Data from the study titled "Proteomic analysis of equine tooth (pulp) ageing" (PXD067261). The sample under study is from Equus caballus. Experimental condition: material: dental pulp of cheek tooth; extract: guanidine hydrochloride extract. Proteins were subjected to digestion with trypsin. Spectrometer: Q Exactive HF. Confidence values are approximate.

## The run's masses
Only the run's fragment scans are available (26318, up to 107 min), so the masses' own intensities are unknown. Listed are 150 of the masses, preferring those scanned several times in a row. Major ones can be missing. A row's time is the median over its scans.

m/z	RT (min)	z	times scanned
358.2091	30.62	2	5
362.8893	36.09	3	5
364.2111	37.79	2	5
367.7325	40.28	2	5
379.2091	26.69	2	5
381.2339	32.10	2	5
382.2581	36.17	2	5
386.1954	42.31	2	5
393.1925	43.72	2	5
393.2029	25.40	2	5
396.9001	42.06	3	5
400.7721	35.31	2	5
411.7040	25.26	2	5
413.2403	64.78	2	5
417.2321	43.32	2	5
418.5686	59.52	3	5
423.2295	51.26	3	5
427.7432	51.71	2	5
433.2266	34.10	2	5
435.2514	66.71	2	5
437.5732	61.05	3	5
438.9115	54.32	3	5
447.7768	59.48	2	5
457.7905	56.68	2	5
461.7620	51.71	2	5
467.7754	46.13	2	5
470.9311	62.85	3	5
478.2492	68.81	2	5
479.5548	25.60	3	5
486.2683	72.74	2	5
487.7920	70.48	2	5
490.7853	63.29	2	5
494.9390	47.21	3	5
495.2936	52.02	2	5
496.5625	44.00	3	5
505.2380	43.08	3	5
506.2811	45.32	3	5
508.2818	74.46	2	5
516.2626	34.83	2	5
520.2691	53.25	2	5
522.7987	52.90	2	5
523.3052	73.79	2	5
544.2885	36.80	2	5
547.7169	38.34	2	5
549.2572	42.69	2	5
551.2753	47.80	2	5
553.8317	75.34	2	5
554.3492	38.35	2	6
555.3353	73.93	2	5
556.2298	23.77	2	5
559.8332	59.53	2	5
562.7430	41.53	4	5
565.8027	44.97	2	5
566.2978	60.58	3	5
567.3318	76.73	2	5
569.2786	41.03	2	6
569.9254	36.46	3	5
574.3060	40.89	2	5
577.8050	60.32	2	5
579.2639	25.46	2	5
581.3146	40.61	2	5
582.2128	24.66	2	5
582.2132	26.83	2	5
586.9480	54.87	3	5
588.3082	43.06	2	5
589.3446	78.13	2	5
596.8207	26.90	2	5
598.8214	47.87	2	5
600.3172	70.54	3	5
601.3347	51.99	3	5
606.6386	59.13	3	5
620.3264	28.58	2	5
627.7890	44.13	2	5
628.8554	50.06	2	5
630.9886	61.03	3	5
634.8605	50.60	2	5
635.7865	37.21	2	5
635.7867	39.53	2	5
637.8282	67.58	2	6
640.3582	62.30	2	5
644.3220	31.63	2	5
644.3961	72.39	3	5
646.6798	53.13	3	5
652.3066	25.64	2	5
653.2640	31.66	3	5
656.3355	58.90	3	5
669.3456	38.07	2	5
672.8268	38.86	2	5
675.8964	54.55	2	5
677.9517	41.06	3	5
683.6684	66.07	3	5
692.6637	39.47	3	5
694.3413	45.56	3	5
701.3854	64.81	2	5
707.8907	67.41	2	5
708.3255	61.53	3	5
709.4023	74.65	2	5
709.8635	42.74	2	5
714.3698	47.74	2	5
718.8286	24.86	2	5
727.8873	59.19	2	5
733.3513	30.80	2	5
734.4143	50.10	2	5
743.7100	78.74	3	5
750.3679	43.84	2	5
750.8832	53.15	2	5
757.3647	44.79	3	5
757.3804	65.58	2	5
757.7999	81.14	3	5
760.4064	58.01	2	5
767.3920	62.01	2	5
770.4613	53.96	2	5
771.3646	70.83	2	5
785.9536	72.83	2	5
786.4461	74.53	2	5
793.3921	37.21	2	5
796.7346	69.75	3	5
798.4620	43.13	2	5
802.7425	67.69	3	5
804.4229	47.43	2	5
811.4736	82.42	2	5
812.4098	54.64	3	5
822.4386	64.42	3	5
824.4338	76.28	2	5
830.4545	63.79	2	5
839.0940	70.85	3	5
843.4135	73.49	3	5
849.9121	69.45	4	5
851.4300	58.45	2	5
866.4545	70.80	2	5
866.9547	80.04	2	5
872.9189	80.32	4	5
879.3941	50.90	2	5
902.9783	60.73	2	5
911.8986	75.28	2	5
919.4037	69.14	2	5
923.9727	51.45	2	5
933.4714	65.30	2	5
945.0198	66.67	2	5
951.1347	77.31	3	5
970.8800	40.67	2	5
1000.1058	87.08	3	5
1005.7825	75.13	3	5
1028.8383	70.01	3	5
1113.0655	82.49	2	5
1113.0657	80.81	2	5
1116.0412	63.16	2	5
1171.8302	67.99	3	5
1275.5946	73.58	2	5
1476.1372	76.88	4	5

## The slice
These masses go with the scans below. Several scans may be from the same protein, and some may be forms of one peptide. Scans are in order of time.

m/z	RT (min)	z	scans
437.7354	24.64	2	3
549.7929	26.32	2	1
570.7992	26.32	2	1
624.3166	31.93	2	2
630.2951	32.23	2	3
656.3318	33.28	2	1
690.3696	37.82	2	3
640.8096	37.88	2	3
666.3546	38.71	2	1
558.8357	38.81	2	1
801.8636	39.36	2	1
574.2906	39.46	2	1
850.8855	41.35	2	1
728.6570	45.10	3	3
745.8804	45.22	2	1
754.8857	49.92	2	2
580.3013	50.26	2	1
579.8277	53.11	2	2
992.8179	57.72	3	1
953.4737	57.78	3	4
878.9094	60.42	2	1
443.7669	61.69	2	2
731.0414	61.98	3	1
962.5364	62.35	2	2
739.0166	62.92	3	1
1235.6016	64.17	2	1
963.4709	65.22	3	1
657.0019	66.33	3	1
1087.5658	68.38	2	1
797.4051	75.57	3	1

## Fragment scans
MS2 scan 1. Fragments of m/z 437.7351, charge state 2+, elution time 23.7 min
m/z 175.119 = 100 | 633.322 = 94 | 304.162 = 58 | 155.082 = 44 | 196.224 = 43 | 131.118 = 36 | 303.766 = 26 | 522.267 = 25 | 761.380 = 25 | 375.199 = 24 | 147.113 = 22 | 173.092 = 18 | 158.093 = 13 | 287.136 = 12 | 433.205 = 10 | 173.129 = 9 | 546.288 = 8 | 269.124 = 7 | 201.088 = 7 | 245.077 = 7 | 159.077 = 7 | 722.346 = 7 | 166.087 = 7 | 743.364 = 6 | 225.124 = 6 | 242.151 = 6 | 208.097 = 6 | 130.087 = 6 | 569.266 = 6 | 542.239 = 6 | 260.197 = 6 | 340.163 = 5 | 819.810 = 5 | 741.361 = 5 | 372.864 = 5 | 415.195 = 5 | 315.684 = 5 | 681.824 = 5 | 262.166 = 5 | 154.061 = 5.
Likeliest peptide: IQSLEER (confidence 0.80); alternatively LQSIEER (confidence 0.20)
These differ only by I and L, which have the same mass.
Source protein: EMILIN-2 (EMILIN2, A0A9L0TJ16)
Fragment annotation, taking the likeliest candidate:
y1-NH3+	158.093
y1+	175.119
b2-NH3+	225.124
b2+	242.151
y2-NH3+	287.136
y2+	304.162
y3-H2O+	415.195
y3+	433.205
y4+	546.288
y5+	633.322
y6-H2O+	743.364
y6+	761.380

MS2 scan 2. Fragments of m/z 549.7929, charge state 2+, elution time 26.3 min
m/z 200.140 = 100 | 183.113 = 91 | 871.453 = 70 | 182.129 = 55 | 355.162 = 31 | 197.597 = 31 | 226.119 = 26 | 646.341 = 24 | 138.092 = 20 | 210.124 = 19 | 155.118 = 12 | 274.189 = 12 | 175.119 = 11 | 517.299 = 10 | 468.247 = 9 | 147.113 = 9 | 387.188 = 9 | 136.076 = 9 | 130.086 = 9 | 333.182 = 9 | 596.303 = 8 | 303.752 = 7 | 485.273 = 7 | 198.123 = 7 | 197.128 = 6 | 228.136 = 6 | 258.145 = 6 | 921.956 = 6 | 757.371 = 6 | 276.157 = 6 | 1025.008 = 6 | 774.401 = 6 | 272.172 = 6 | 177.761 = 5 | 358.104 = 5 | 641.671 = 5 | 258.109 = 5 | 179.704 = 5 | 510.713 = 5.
Likeliest peptide: QVPQELQEK (confidence 0.99)
Source protein: EMILIN-2 (EMILIN2, A0A9L0TJ16)
Fragment annotation:
y1-NH3+	130.086
y1+	147.113
internal VP	197.128
internal PQ-CO	198.123
a2+	200.140
b2-H2O+	210.124
internal PQ	226.119
b2+	228.136
internal QE	258.109
y2-H2O+	258.145
y2+	276.157
internal PQE	355.162
y3-NH3+	387.188
internal PQEL	468.247
y4+	517.299
internal PQELQ	596.303
y5+	646.341
y6-NH3+	757.371
y6+	774.401
y7+	871.453

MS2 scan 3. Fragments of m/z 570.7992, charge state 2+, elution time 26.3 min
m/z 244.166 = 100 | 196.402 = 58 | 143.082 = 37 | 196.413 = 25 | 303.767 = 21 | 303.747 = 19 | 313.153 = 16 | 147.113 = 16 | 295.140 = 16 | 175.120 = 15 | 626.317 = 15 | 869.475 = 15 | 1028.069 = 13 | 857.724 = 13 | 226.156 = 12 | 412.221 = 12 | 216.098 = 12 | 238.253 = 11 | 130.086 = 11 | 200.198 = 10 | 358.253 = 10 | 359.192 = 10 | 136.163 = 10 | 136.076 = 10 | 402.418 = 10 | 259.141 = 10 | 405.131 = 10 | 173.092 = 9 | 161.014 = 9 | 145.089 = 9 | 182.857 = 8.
Likeliest peptide: AAEPSQVVDPK (confidence 0.99)
Source protein: EMILIN-2 (EMILIN2, A0A9L0TJ16)
Fragment annotation:
y1-NH3+	130.086
b2+	143.082
y1+	147.113
y2-H2O+	226.156
y2+	244.166
internal PSQ-H2O	295.140
internal PSQ	313.153
y3+	359.192
internal PSQV	412.221
internal PSQVVD	626.317
y8+	869.475

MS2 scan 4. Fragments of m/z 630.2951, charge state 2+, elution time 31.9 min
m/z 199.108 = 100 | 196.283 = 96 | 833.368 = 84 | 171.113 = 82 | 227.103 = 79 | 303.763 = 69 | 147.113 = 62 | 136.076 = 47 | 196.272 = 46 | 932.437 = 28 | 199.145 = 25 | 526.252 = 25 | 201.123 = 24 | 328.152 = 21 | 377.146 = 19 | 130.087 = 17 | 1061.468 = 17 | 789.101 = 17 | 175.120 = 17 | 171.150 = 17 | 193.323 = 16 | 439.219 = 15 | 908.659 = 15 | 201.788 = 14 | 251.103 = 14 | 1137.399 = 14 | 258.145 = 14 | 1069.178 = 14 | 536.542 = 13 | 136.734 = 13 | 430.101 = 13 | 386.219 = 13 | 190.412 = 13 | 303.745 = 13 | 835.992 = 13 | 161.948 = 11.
Likeliest peptide: TPEVSGYSYEK (confidence 0.99)
Source protein: Microtubule associated protein 1B (MAP1B, A0A9L0TGU3)
Fragment annotation:
y1-NH3+	130.087
Y immonium	136.076
y1+	147.113
a2+	171.113
b2+	199.108
internal PE	227.103
internal YS	251.103
y2-H2O+	258.145
b3+	328.152
y3+	439.219
y4+	526.252
y7+	833.368
y8+	932.437

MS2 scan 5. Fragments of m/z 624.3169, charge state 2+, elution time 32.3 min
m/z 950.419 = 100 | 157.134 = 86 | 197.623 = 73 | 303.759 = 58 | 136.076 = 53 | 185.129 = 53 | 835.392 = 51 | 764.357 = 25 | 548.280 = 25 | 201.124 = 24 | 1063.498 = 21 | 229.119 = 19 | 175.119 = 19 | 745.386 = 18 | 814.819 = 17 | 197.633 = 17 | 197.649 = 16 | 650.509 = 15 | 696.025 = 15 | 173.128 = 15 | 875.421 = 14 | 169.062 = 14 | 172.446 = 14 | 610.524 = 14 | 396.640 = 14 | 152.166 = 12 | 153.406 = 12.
Likeliest peptide: ALIDASEANSTR (confidence 0.99)
Source protein: RING-type E3 ubiquitin transferase (TRIM25, F6TYY3)
Fragment annotation:
a2+	157.134
y1+	175.119
b2+	185.129
internal ID-CO	201.124
internal ID	229.119
y5+	548.280
y7+	764.357
y8+	835.392
y9+	950.419
y10+	1063.498

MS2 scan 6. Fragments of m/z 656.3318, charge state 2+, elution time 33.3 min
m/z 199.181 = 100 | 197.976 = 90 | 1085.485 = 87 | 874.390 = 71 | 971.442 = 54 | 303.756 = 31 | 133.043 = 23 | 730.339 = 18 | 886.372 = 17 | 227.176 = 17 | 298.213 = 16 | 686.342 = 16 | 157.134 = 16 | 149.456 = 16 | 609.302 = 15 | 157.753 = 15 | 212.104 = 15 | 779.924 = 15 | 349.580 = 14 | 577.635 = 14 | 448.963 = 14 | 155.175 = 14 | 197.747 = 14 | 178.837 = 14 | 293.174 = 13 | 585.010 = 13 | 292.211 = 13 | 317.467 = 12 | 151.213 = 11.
Likeliest peptide: LLGGPGSEEEAPR (confidence 0.90)
Source protein: (3R)-3-hydroxyacyl-CoA dehydrogenase (HSD17B8, F6ZN64)
Fragment annotation:
a2+	199.181
internal GGP	212.104
b2+	227.176
y6+	730.339
y8+	874.390
y9+	971.442
y11+	1085.485

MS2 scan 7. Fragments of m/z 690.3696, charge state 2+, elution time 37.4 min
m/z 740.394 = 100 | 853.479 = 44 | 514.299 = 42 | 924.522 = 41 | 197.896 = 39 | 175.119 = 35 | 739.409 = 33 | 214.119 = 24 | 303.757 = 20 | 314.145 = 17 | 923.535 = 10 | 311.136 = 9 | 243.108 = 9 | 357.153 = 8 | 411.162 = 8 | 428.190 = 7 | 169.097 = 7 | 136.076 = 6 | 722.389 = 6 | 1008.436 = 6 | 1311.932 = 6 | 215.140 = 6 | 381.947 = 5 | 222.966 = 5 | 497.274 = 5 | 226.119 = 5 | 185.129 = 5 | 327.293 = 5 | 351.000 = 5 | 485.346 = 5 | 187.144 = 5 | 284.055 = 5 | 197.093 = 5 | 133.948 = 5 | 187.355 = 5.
Likeliest peptide: VNNQALPQ(deam)PIER (confidence 0.98)
Source protein: Immunoglobulin heavy constant mu (IGHM, A0A3Q2I9S7)
Fragment annotation:
y1+	175.119
internal AL	185.129
b2-NH3+	197.093
b2+	214.119
internal NQ	243.108
b3-NH3+	311.136
internal NQA	314.145
internal NNQ	357.153
internal NNQA	428.190
y4-NH3+	497.274
y4+	514.299
y6-H2O+	722.389
y6+	740.394
y7+	853.479
y8+	924.522

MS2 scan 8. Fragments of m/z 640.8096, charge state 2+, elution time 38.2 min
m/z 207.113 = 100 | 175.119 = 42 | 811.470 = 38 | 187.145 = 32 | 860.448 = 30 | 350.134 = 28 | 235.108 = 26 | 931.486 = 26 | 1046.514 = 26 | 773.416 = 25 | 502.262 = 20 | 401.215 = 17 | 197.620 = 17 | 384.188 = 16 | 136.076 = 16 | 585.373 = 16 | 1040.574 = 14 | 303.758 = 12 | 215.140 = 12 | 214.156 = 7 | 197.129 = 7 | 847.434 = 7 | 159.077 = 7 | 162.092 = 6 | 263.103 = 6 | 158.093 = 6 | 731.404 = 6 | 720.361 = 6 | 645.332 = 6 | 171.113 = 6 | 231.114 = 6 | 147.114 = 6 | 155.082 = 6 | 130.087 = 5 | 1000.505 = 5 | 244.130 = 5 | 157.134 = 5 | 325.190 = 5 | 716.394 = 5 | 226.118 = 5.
Likeliest peptide: SFDASGTLTPER (confidence 0.99)
Source protein: Olfactomedin like 3 (OLFML3, A0A5F5PWX1)
Fragment annotation:
y1-NH3+	158.093
internal AS	159.077
y1+	175.119
internal TL-CO	187.145
internal TL-H2O	197.129
a2+	207.113
internal TL	215.140
b2+	235.108
internal FD	263.103
b3+	350.134
y3-NH3+	384.188
y3+	401.215
y4+	502.262
y6+	716.394
y7+	773.416
y8+	860.448
y9+	931.486
y10+	1046.514

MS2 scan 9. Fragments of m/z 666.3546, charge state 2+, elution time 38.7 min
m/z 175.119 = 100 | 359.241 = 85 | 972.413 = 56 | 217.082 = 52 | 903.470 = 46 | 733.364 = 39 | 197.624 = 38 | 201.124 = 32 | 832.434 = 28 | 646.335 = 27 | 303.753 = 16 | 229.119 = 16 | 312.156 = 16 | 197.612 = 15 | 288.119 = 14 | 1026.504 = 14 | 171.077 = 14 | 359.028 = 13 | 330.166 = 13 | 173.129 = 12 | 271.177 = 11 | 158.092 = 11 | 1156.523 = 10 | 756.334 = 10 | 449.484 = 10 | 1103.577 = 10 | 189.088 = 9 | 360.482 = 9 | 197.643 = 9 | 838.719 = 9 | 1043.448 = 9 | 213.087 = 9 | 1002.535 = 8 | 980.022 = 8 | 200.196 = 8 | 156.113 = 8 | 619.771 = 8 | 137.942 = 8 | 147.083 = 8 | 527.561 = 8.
Likeliest peptide: VETVAVSPTIC(cam)R (confidence 0.99)
Source protein: NADH dehydrogenase [ubiquinone] flavoprotein 1, mitochondrial (NDUFV1, A0A9L0R3F8)
Fragment annotation:
y1-NH3+	158.092
y1+	175.119
a2+	201.124
b2+	229.119
b3-H2O+	312.156
b3+	330.166
y5+	646.335
y6+	733.364
y7+	832.434
y8+	903.470
y9+	1002.535
y10+	1103.577

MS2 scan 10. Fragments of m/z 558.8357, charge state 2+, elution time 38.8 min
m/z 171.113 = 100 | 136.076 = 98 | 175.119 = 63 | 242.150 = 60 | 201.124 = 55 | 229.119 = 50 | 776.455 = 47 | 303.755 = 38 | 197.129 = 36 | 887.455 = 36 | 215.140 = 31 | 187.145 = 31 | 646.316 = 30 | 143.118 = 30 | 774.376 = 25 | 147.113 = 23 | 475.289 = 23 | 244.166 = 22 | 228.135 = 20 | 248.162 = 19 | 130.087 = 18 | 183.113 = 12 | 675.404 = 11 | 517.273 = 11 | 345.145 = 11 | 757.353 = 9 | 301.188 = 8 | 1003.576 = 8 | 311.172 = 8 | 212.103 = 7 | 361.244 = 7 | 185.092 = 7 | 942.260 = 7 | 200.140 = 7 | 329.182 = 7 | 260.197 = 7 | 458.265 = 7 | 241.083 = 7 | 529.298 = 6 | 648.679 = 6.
Likeliest peptide: LGAVTTVNLTK (confidence 0.99)
Source protein: N-acyl-aliphatic-L-amino acid amidohydrolase (ACY1, F6R8T8)
Fragment annotation:
y1-NH3+	130.087
a2+	143.118
y1+	147.113
b2+	171.113
internal GAV	228.135
b3+	242.150
y2+	248.162
internal NLT-H2O	311.172
internal NLT	329.182
y3+	361.244
y4-NH3+	458.265
y4+	475.289
y6+	675.404
y7+	776.455
y10+	1003.576

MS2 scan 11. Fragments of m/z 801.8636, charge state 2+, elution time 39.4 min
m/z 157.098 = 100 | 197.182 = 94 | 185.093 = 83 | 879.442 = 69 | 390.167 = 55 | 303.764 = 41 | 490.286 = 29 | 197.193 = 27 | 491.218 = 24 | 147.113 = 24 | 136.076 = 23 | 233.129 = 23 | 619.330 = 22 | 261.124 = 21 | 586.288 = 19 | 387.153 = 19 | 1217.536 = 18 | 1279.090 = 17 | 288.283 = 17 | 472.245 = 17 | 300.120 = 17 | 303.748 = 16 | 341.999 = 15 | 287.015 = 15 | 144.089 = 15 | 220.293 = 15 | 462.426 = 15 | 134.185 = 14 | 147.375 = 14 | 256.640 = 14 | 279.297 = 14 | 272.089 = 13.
Likeliest peptide: SPSDSSYPYETIEK (confidence 0.90)
Source protein: Microtubule associated protein 1B (MAP1B, A0A9L0TGU3)
Fragment annotation:
Y immonium	136.076
y1+	147.113
a2+	157.098
b2+	185.093
internal YP-CO	233.129
internal YP	261.124
internal PSD	300.120
b4+	387.153
internal PYE	390.167
y4+	490.286
internal PYET	491.218
y5+	619.330
y7+	879.442

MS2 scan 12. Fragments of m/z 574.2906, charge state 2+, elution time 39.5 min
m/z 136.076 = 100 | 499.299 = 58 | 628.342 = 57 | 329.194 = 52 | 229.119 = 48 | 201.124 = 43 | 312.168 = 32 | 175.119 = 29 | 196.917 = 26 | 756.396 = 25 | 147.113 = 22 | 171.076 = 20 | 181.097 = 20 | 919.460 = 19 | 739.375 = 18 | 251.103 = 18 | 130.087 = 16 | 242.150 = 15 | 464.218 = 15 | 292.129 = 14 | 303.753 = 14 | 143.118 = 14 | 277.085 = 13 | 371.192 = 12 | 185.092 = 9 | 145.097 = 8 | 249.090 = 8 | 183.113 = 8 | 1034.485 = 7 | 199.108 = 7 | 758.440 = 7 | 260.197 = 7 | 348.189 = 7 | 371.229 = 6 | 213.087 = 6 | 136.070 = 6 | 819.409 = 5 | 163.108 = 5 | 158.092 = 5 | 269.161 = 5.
Likeliest peptide: LDYQEGLPGR (confidence 0.99)
Source protein: Inter-alpha-trypsin inhibitor heavy chain 4 (ITIH4, A0A3Q2H3F6)
Fragment annotation:
Y immonium	136.076
y1-NH3+	158.092
y1+	175.119
a2+	201.124
b2+	229.119
internal YQ	292.129
y3-NH3+	312.168
y3+	329.194
y5+	499.299
y6+	628.342
y7-NH3+	739.375
y7+	756.396
y8+	919.460
y9+	1034.485

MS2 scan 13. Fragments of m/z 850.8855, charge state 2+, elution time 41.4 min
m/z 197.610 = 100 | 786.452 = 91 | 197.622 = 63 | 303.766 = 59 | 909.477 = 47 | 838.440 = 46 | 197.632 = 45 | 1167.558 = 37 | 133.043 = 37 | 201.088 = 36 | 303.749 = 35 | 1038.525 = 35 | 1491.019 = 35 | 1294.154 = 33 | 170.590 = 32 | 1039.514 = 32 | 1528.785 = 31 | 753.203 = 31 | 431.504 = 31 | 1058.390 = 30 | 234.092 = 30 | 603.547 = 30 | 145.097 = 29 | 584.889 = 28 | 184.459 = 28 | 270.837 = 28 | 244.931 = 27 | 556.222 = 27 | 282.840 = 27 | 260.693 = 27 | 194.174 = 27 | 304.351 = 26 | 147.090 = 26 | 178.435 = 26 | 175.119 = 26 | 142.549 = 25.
Likeliest peptide: AEC(cam)TAEEAYTLTQGR isolated at M+1 (confidence 0.90)
Source protein: Malic enzyme (ME2, A0A9L0S922)
Fragment annotation:
C(cam) immonium	133.043
y1+	175.119
b2+	201.088
y7+	838.440
y8+	909.477
y9+	1038.525
y10+	1167.558

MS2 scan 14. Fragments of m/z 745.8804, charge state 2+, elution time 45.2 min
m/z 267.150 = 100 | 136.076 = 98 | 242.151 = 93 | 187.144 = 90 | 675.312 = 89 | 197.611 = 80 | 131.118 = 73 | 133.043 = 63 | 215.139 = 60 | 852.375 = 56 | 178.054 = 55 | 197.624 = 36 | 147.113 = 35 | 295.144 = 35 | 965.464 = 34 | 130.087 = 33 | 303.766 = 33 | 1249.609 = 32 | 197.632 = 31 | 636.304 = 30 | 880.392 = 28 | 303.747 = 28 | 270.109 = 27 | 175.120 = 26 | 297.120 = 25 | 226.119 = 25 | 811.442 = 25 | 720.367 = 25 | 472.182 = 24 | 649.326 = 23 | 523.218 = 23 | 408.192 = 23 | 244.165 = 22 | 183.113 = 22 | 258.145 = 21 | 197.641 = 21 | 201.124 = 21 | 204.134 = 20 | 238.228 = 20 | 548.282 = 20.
Likeliest peptide: LQGQVLSELDTC(cam)K (confidence 0.99)
Source protein: EMILIN-2 (EMILIN2, A0A9L0TJ16)
Fragment annotation:
y1-NH3+	130.087
C(cam) immonium	133.043
y1+	147.113
b2+	242.151
y3+	408.192
y4+	523.218
y5+	636.304
y7+	852.375
y8+	965.464
y11+	1249.609

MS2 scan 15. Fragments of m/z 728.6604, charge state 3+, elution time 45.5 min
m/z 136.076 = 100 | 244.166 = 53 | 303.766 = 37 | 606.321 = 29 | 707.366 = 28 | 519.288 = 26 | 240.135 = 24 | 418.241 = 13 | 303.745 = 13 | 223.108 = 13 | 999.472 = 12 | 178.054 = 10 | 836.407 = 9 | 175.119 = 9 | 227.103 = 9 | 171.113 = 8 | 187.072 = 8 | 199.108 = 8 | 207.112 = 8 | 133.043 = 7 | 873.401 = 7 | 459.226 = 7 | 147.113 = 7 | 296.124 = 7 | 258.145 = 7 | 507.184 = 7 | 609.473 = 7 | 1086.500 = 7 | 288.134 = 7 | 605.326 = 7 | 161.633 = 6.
Likeliest peptide: VASFPESESYSYETSTATAR isolated at M+1 (confidence 0.90)
Source protein: Microtubule associated protein 1B (MAP1B, A0A9L0TGU3)
Fragment annotation:
Y immonium	136.076
b2+	171.113
y1+	175.119
internal PE-CO	199.108
internal PE	227.103
b3-H2O+	240.135
b3+	258.145
y4+	418.241
y5+	519.288
y6+	606.321
y7+	707.366
y8+	836.407
y9+	999.472
y10+	1086.500

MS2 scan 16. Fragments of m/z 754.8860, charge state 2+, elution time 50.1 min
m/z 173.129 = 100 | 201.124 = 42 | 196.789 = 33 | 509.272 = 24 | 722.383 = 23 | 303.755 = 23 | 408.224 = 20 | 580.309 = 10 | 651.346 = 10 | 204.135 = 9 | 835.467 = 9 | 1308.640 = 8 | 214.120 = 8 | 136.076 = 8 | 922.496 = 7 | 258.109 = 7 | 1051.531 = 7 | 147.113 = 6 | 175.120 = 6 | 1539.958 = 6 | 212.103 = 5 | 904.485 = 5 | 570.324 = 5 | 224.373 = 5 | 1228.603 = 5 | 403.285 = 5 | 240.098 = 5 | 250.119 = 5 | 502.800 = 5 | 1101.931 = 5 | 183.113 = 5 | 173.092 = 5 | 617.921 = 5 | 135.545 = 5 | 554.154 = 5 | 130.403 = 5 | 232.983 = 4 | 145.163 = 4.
Likeliest peptide: TVEGAESIAAATGFGK (confidence 0.99)
Source protein: Gamma-synuclein (SNCA, A0A3Q2HXE8)
Fragment annotation:
y1+	147.113
internal AT	173.092
a2+	173.129
b2-H2O+	183.113
b2+	201.124
y2+	204.135
internal AAA	214.120
internal EGA-H2O	240.098
internal EGA	258.109
y4+	408.224
y5+	509.272
y6+	580.309
y7+	651.346
y8+	722.383
y9+	835.467
y10-H2O+	904.485
y10+	922.496
y14+	1308.640

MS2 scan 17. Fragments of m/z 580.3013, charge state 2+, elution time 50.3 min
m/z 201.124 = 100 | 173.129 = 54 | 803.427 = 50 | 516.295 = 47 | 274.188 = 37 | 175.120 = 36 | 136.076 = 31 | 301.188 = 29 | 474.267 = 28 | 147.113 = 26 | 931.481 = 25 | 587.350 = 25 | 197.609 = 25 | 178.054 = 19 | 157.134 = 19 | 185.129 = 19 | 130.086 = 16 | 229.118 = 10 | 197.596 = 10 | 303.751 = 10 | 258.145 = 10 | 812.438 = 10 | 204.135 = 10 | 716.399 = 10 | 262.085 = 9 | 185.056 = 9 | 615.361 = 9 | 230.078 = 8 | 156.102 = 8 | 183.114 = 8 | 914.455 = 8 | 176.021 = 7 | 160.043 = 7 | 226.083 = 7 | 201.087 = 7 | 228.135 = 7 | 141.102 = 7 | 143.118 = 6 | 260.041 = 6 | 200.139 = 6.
Likeliest peptide: DIQSELAEVR (confidence 0.99)
Source protein: EMILIN-2 (EMILIN2, A0A9L0TJ16)
Fragment annotation:
internal LA-CO	157.134
y1+	175.120
internal LA	185.129
internal AE	201.087
a2+	201.124
b2+	229.118
y2+	274.188
y4+	474.267
y5+	587.350
y6+	716.399
y7+	803.427
y8-NH3+	914.455
y8+	931.481

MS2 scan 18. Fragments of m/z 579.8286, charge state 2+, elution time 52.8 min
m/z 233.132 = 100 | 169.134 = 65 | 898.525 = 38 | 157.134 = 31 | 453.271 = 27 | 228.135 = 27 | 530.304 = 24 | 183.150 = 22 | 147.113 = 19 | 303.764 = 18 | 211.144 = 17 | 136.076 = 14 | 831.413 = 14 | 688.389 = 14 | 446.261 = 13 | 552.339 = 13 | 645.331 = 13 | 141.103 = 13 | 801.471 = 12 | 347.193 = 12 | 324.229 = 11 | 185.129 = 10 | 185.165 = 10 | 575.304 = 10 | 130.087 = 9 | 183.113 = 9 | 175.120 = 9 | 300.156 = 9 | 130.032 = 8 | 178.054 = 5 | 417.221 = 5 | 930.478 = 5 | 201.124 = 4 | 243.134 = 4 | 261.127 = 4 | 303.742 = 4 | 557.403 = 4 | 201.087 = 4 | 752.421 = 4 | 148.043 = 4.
Likeliest peptide: M(ox)LPLLEVAEK (confidence 0.99)
Source protein: Olfactomedin like 3 (OLFML3, A0A5F5PWX1)
Fragment annotation:
y1-NH3+	130.087
y1+	147.113
a2+	233.132
b2+	261.127
internal EVA	300.156
internal LPL	324.229
y3+	347.193
y4+	446.261
internal PLLE	453.271
internal PLLEV	552.339
y5+	575.304
y6+	688.389
y7+	801.471
y8+	898.525

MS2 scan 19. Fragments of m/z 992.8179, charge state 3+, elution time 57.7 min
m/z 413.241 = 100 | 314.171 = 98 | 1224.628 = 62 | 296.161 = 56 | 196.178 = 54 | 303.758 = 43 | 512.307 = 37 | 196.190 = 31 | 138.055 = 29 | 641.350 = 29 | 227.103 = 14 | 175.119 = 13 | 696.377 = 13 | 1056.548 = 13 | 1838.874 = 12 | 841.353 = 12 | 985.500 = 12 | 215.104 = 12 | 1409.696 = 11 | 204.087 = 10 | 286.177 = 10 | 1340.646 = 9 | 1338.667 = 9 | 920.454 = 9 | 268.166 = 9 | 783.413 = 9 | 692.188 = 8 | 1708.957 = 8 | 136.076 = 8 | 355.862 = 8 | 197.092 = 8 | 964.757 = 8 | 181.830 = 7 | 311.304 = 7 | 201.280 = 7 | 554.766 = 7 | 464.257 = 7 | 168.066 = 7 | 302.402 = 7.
Likeliest peptide: (ac)-ATVVVEAAEPEPSGGMANPAATTSPSLSHR (confidence 0.90)
Source protein: Microtubule associated protein 1B (MAP1B, A0A9L0TGU3)
Fragment annotation:
y1+	175.119
b2-H2O+	197.092
b2+	215.104
internal EP	227.103
a3+	286.177
b3-H2O+	296.161
b3+	314.171
b4+	413.241
b5+	512.307
b6+	641.350
y6+	696.377
b8+	783.413
y9+	985.500
y10+	1056.548
y12+	1224.628
y13+	1338.667
y14+	1409.696
y19+	1838.874

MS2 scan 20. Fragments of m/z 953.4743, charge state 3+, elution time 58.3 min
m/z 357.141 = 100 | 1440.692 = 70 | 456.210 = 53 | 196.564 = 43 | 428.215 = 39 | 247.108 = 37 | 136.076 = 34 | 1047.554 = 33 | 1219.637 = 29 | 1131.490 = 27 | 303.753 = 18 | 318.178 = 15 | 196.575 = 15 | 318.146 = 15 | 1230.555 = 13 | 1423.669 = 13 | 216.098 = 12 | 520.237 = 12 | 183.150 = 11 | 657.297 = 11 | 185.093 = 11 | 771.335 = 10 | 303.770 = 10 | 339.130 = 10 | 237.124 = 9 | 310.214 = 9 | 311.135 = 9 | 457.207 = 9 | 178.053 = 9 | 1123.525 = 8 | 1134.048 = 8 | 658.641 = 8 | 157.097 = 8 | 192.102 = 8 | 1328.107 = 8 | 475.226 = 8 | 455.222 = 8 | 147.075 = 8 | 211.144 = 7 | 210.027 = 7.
Likeliest peptide: YTASSQVLLPSGDVPLVC(cam)TVNHSN(deam)GNK (confidence 0.90)
Source protein: Ig mu chain C region (IGHM, A0A3Q2H908)
Fragment annotation:
Y immonium	136.076
a2+	237.124
b2-H2O+	247.108
internal VPL	310.214
b3-H2O+	318.146
y3+	318.178
internal PSGD	357.141
internal PSGDV	456.210
y5+	520.237
y6+	657.297
y7+	771.335
y10+	1131.490
y11+	1230.555
y13-NH3+	1423.669
y13+	1440.692

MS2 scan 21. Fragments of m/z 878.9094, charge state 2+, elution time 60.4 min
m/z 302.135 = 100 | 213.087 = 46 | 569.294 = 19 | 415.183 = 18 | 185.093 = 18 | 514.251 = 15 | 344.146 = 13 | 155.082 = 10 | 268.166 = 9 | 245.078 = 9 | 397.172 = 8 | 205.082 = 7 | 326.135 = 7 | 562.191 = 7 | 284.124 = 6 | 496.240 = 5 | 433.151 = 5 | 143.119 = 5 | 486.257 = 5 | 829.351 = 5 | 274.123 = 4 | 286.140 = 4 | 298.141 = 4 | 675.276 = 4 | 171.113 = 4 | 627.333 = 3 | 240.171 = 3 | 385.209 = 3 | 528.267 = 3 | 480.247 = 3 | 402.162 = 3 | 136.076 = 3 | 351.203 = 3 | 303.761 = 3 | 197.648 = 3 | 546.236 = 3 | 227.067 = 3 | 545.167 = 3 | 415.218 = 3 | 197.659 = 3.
Likeliest peptide: EDVAVIC(cam)SGQEPGLPDA (confidence 0.99)
Source protein: CD5 molecule like (CD5L, A0A9L0TP99)
Fragment annotation:
internal VA-CO	143.119
internal PG	155.082
internal VA	171.113
internal PD-CO	185.093
y2+	205.082
internal PD	213.087
b2-H2O+	227.067
b2+	245.078
internal PGL	268.166
internal IC(cam)	274.123
y3-H2O+	284.124
internal DVA	286.140
y3+	302.135
b3-H2O+	326.135
b3+	344.146
internal DVAV	385.209
b4-H2O+	397.172
internal SGQE	402.162
b4+	415.183
y4+	415.218
internal C(cam)SGQ	433.151
internal PGLPD	480.247
a5+	486.257
b5-H2O+	496.240
b5+	514.251
y6+	569.294
b6+	627.333

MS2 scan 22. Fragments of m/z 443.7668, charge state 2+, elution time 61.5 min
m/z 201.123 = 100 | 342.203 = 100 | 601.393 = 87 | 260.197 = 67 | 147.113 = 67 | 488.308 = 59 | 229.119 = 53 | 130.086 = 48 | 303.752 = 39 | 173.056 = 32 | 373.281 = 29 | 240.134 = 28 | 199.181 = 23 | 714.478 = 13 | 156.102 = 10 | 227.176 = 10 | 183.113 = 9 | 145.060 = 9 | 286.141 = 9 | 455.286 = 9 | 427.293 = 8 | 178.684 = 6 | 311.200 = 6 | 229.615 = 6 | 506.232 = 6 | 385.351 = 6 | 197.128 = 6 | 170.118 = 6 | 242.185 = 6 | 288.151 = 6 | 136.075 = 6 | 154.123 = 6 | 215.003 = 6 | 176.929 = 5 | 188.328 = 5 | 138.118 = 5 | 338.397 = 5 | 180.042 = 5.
Likeliest peptide: GDILDILK (confidence 0.99)
Source protein: Serpin family G member 1 (SERPING1, F7CZW9)
Fragment annotation:
y1-NH3+	130.086
a2+	145.060
y1+	147.113
b2+	173.056
internal IL-CO	199.181
internal DI-CO	201.123
internal IL	227.176
internal DI	229.119
y2-H2O+	242.185
y2+	260.197
b3+	286.141
internal DIL	342.203
y3+	373.281
internal ILDI	455.286
y4+	488.308
y5+	601.393
y6+	714.478

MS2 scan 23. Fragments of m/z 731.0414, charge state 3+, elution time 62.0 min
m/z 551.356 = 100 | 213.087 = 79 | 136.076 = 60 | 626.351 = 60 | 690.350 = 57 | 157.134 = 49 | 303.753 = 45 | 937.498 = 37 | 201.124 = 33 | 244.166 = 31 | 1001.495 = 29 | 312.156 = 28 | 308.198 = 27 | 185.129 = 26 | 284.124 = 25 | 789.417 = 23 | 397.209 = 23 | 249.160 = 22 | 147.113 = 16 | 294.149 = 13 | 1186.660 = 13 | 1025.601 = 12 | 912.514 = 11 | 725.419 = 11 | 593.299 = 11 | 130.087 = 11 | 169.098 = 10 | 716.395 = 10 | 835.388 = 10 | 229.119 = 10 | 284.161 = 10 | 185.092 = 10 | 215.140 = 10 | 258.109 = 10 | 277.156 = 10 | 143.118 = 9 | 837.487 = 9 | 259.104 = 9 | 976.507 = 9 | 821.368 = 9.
Likeliest peptide: AIETYQEVAALPDVPADLM(ox)K isolated at M+1 (confidence 0.90)
Source protein: Aspartyl/asparaginyl beta-hydroxylase (ASPH, A0A3Q2LSJ6)
Fragment annotation:
y1-NH3+	130.087
Y immonium	136.076
y1+	147.113
a2+	157.134
b2+	185.129
internal PAD	284.124
y2+	294.149
internal PDV	312.156
b4-H2O+	397.209
y5+	593.299
y6-CH4SO+	626.351
y6+	690.350
y7-CH4SO+	725.419
y7+	789.417
b7+	835.388
y9-CH4SO+	937.498
y9+	1001.495

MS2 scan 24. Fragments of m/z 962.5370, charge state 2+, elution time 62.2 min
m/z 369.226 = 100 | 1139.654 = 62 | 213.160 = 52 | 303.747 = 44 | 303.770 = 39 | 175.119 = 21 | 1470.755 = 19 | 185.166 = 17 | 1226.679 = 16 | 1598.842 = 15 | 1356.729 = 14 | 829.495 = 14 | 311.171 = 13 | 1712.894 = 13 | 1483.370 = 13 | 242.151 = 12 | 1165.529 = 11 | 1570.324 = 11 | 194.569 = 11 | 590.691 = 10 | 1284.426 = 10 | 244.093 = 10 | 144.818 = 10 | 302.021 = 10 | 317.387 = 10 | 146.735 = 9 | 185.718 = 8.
Likeliest peptide: VLIQDESPNVTVFIPPR (confidence 0.99)
Source protein: Ig mu chain C region (IGHM, A0A3Q2H908)
Fragment annotation:
y1+	175.119
a2+	185.166
b2+	213.160
internal IQ	242.151
internal QD	244.093
internal PNV	311.171
y3+	369.226
y7+	829.495
y10+	1139.654
y11+	1226.679
y13+	1470.755
y14+	1598.842

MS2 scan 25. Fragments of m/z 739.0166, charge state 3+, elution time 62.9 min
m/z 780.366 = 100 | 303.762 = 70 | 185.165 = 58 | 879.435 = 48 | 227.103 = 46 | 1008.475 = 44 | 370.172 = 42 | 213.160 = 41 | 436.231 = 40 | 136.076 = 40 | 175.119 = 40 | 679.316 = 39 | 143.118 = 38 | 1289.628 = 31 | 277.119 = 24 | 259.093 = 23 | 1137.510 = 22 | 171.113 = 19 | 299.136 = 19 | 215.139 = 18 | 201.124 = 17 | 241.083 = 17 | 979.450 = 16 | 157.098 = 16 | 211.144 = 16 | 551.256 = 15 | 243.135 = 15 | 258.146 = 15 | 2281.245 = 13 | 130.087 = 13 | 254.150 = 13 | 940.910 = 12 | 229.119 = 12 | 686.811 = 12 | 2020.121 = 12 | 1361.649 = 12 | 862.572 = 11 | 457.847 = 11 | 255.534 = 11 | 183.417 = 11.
Likeliest peptide: VAFEYPSNAVEEVTQDNFR (confidence 0.99)
Source protein: Inter-alpha-trypsin inhibitor heavy chain 4 (ITIH4, A0A3Q2H3F6)
Fragment annotation:
Y immonium	136.076
a2+	143.118
b2+	171.113
y1+	175.119
internal VT	201.124
internal VE	229.119
internal EE-H2O	241.083
internal EE	259.093
internal FE	277.119
internal PSN	299.136
internal PSNA	370.172
y3+	436.231
y4+	551.256
y5+	679.316
y6+	780.366
y7+	879.435
y16-NH3++	940.910
b9+	979.450
y8+	1008.475
y9+	1137.510
y11-H2O+	1289.628

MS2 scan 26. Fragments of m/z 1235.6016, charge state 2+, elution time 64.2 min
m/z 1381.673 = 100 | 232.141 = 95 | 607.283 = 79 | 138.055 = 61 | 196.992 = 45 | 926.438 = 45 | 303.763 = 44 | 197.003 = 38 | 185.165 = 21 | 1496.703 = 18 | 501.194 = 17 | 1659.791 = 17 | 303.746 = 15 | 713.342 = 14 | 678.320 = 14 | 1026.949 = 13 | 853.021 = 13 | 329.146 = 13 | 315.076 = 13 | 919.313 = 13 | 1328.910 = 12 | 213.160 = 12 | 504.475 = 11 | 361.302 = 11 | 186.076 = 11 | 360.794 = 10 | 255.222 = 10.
Likeliest peptide: VLVNDGDVYNPSTGIFTAPYDGR (confidence 0.90)
Source protein: EMILIN-2 (EMILIN2, A0A9L0TJ16)
Fragment annotation:
a2+	185.165
b2+	213.160
y2+	232.141
internal VND	329.146
y5+	607.283
y6+	678.320
b7+	713.342
y8+	926.438
y13+	1381.673

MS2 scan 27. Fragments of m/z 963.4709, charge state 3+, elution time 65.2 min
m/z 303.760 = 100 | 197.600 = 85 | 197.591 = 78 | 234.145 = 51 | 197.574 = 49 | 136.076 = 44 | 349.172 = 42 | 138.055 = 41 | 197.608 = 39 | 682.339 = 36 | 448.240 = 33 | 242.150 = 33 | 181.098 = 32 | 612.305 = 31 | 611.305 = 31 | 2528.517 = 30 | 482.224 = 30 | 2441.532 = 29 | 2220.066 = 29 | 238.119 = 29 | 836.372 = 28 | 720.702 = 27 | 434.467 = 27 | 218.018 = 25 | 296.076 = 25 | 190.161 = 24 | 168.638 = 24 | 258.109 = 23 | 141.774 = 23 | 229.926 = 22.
Likeliest peptide: QLQEAAQGPTVTMTTNELYQAYVDSK isolated at M+2 (confidence 0.60); alternatively another sequence or form (confidence 0.40)
Source protein: EMILIN-2 (EMILIN2, A0A9L0TJ16), if the peptide is right
Fragment annotation:
Y immonium	136.076
y2+	234.145
b2+	242.150
y3+	349.172
y4+	448.240
b4-NH3+	482.224
y5+	611.305
y5+ M+1	612.305
y6+	682.339

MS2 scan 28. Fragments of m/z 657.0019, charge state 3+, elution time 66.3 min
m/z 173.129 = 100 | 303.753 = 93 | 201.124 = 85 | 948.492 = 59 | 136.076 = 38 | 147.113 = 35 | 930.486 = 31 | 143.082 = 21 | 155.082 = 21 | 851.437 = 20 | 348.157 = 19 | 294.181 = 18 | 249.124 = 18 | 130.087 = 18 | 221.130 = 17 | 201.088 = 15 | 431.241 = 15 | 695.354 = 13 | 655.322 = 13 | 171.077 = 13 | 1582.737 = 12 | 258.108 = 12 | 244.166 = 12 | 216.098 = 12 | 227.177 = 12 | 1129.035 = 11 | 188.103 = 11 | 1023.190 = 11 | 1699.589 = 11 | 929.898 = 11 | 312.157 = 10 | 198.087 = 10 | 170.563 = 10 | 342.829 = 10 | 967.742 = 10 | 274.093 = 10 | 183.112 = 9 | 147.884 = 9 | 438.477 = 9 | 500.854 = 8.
Likeliest peptide: unidentified

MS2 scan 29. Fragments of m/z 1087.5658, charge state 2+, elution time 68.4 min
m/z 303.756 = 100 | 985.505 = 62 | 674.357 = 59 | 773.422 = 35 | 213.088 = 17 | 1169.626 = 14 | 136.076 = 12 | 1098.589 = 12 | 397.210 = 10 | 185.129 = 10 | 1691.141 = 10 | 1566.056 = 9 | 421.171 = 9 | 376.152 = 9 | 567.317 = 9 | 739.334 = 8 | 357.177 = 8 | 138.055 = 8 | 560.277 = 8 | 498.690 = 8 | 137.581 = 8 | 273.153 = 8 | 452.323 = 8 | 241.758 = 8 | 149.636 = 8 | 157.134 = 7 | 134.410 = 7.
Likeliest peptide: AIETYQEVAALPDVPADLMK (confidence 0.90)
Source protein: Aspartyl/asparaginyl beta-hydroxylase (ASPH, A0A3Q2LSJ6)
Fragment annotation:
Y immonium	136.076
a2+	157.134
b2+	185.129
internal PD	213.088
internal QEV	357.177
b4-H2O+	397.210
internal YQE	421.171
b5-H2O+	560.277
y6+	674.357
y7+	773.422
y9+	985.505
y10+	1098.589
y11+	1169.626

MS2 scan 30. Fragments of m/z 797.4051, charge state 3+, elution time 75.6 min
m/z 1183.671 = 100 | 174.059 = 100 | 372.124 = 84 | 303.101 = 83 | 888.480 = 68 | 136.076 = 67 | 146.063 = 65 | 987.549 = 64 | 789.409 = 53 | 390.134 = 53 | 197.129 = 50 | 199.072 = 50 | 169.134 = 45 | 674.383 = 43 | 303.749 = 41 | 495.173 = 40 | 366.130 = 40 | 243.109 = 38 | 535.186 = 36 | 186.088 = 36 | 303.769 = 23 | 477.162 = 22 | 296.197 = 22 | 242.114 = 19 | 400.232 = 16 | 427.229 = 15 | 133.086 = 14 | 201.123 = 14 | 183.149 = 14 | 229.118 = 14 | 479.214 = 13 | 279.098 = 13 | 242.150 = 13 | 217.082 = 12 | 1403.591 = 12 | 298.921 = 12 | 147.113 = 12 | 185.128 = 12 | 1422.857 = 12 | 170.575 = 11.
Likeliest peptide: (ac)-MESYDIIANQPVVVDNGSGVIK (confidence 0.90)
Source protein: a variant or close relative of Alpha-centractin-like protein (K9K3P7)
Fragment annotation:
Y immonium	136.076
a1+	146.063
y1+	147.113
internal PV-CO	169.134
b1+	174.059
internal IA	185.128
internal AN	186.088
internal PV	197.129
internal ES-H2O	199.072
internal DI-CO	201.123
internal ES	217.082
internal DI	229.118
internal NQ	243.109
internal YD	279.098
internal PVV	296.197
b2+	303.101
internal SYD	366.130
b3-H2O+	372.124
b3+	390.134
internal IANQ	427.229
internal SYDI	479.214
internal ESYD	495.173
b4-H2O+	535.186
y7+	674.383
y8+	789.409
y9+	888.480
y10+	987.549
y12+	1183.671

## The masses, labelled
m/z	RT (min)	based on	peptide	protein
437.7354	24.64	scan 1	IQSLEER (I or L uncertain)	EMILIN2
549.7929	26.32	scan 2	QVPQELQEK	EMILIN2
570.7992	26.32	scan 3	AAEPSQVVDPK	EMILIN2
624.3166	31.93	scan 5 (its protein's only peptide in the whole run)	ALIDASEANSTR	TRIM25 (rests on one peptide)
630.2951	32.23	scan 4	TPEVSGYSYEK	MAP1B
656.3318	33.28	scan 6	LLGGPGSEEEAPR	HSD17B8
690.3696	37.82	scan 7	VNNQALPQ(deam)PIER	IGHM
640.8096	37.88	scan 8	SFDASGTLTPER	OLFML3
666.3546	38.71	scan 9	VETVAVSPTIC(cam)R	NDUFV1
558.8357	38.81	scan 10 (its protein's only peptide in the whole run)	LGAVTTVNLTK	ACY1 (rests on one peptide)
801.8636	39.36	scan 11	SPSDSSYPYETIEK	MAP1B
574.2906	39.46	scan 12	LDYQEGLPGR	ITIH4
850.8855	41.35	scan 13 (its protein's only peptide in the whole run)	AEC(cam)TAEEAYTLTQGR isolated at M+1	ME2 (rests on one peptide)
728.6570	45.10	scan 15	VASFPESESYSYETSTATAR isolated at M+1	MAP1B
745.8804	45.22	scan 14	LQGQVLSELDTC(cam)K	EMILIN2
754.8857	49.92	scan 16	TVEGAESIAAATGFGK	SNCA
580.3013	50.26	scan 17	DIQSELAEVR	EMILIN2
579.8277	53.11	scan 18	M(ox)LPLLEVAEK	OLFML3
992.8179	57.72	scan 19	(ac)-ATVVVEAAEPEPSGGMANPAATTSPSLSHR	MAP1B
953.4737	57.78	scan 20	YTASSQVLLPSGDVPLVC(cam)TVNHSN(deam)GNK	IGHM
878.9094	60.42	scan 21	EDVAVIC(cam)SGQEPGLPDA	CD5L
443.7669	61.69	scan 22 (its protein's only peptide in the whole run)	GDILDILK	SERPING1 (rests on one peptide)
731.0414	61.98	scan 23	AIETYQEVAALPDVPADLM(ox)K isolated at M+1	ASPH
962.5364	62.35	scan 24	VLIQDESPNVTVFIPPR	IGHM
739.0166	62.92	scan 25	VAFEYPSNAVEEVTQDNFR	ITIH4
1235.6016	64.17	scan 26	VLVNDGDVYNPSTGIFTAPYDGR	EMILIN2
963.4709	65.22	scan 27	QLQEAAQGPTVTMTTNELYQAYVDSK isolated at M+2 (uncertain)	EMILIN2, if the peptide is right
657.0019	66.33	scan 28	not assigned	-
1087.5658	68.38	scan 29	AIETYQEVAALPDVPADLMK	ASPH
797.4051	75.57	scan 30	(ac)-MESYDIIANQPVVVDNGSGVIK	a variant or close relative of Alpha-centractin-like protein (K9K3P7)

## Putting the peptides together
- Scans 1, 2, 3, 14, 17 and 26: 6 peptides of EMILIN-2 (EMILIN2, A0A9L0TJ16). These scans cover residues 173-192, 273-282, 506-512, 688-700 and 970-992 of its 1094 residues. Scan 27 may belong here too.
- Scans 4, 11, 15 and 19: 4 peptides of Microtubule associated protein 1B (MAP1B, A0A9L0TGU3). These scans cover residues 2-31, 1873-1886, 1924-1934 and 1972-1991 of its 2426 residues.
- Scans 8 and 18: 2 peptides of Olfactomedin like 3 (OLFML3, A0A5F5PWX1). These scans cover residues 42-51 and 328-339 of its 386 residues.
- Scans 12 and 25: 2 peptides of Inter-alpha-trypsin inhibitor heavy chain 4 (ITIH4, A0A3Q2H3F6). These scans cover residues 541-559 and 966-975 of its 984 residues.
- Scans 20 and 24: 2 peptides of Ig mu chain C region (IGHM, A0A3Q2H908). These scans cover residues 196-222 and 230-246 of its 601 residues.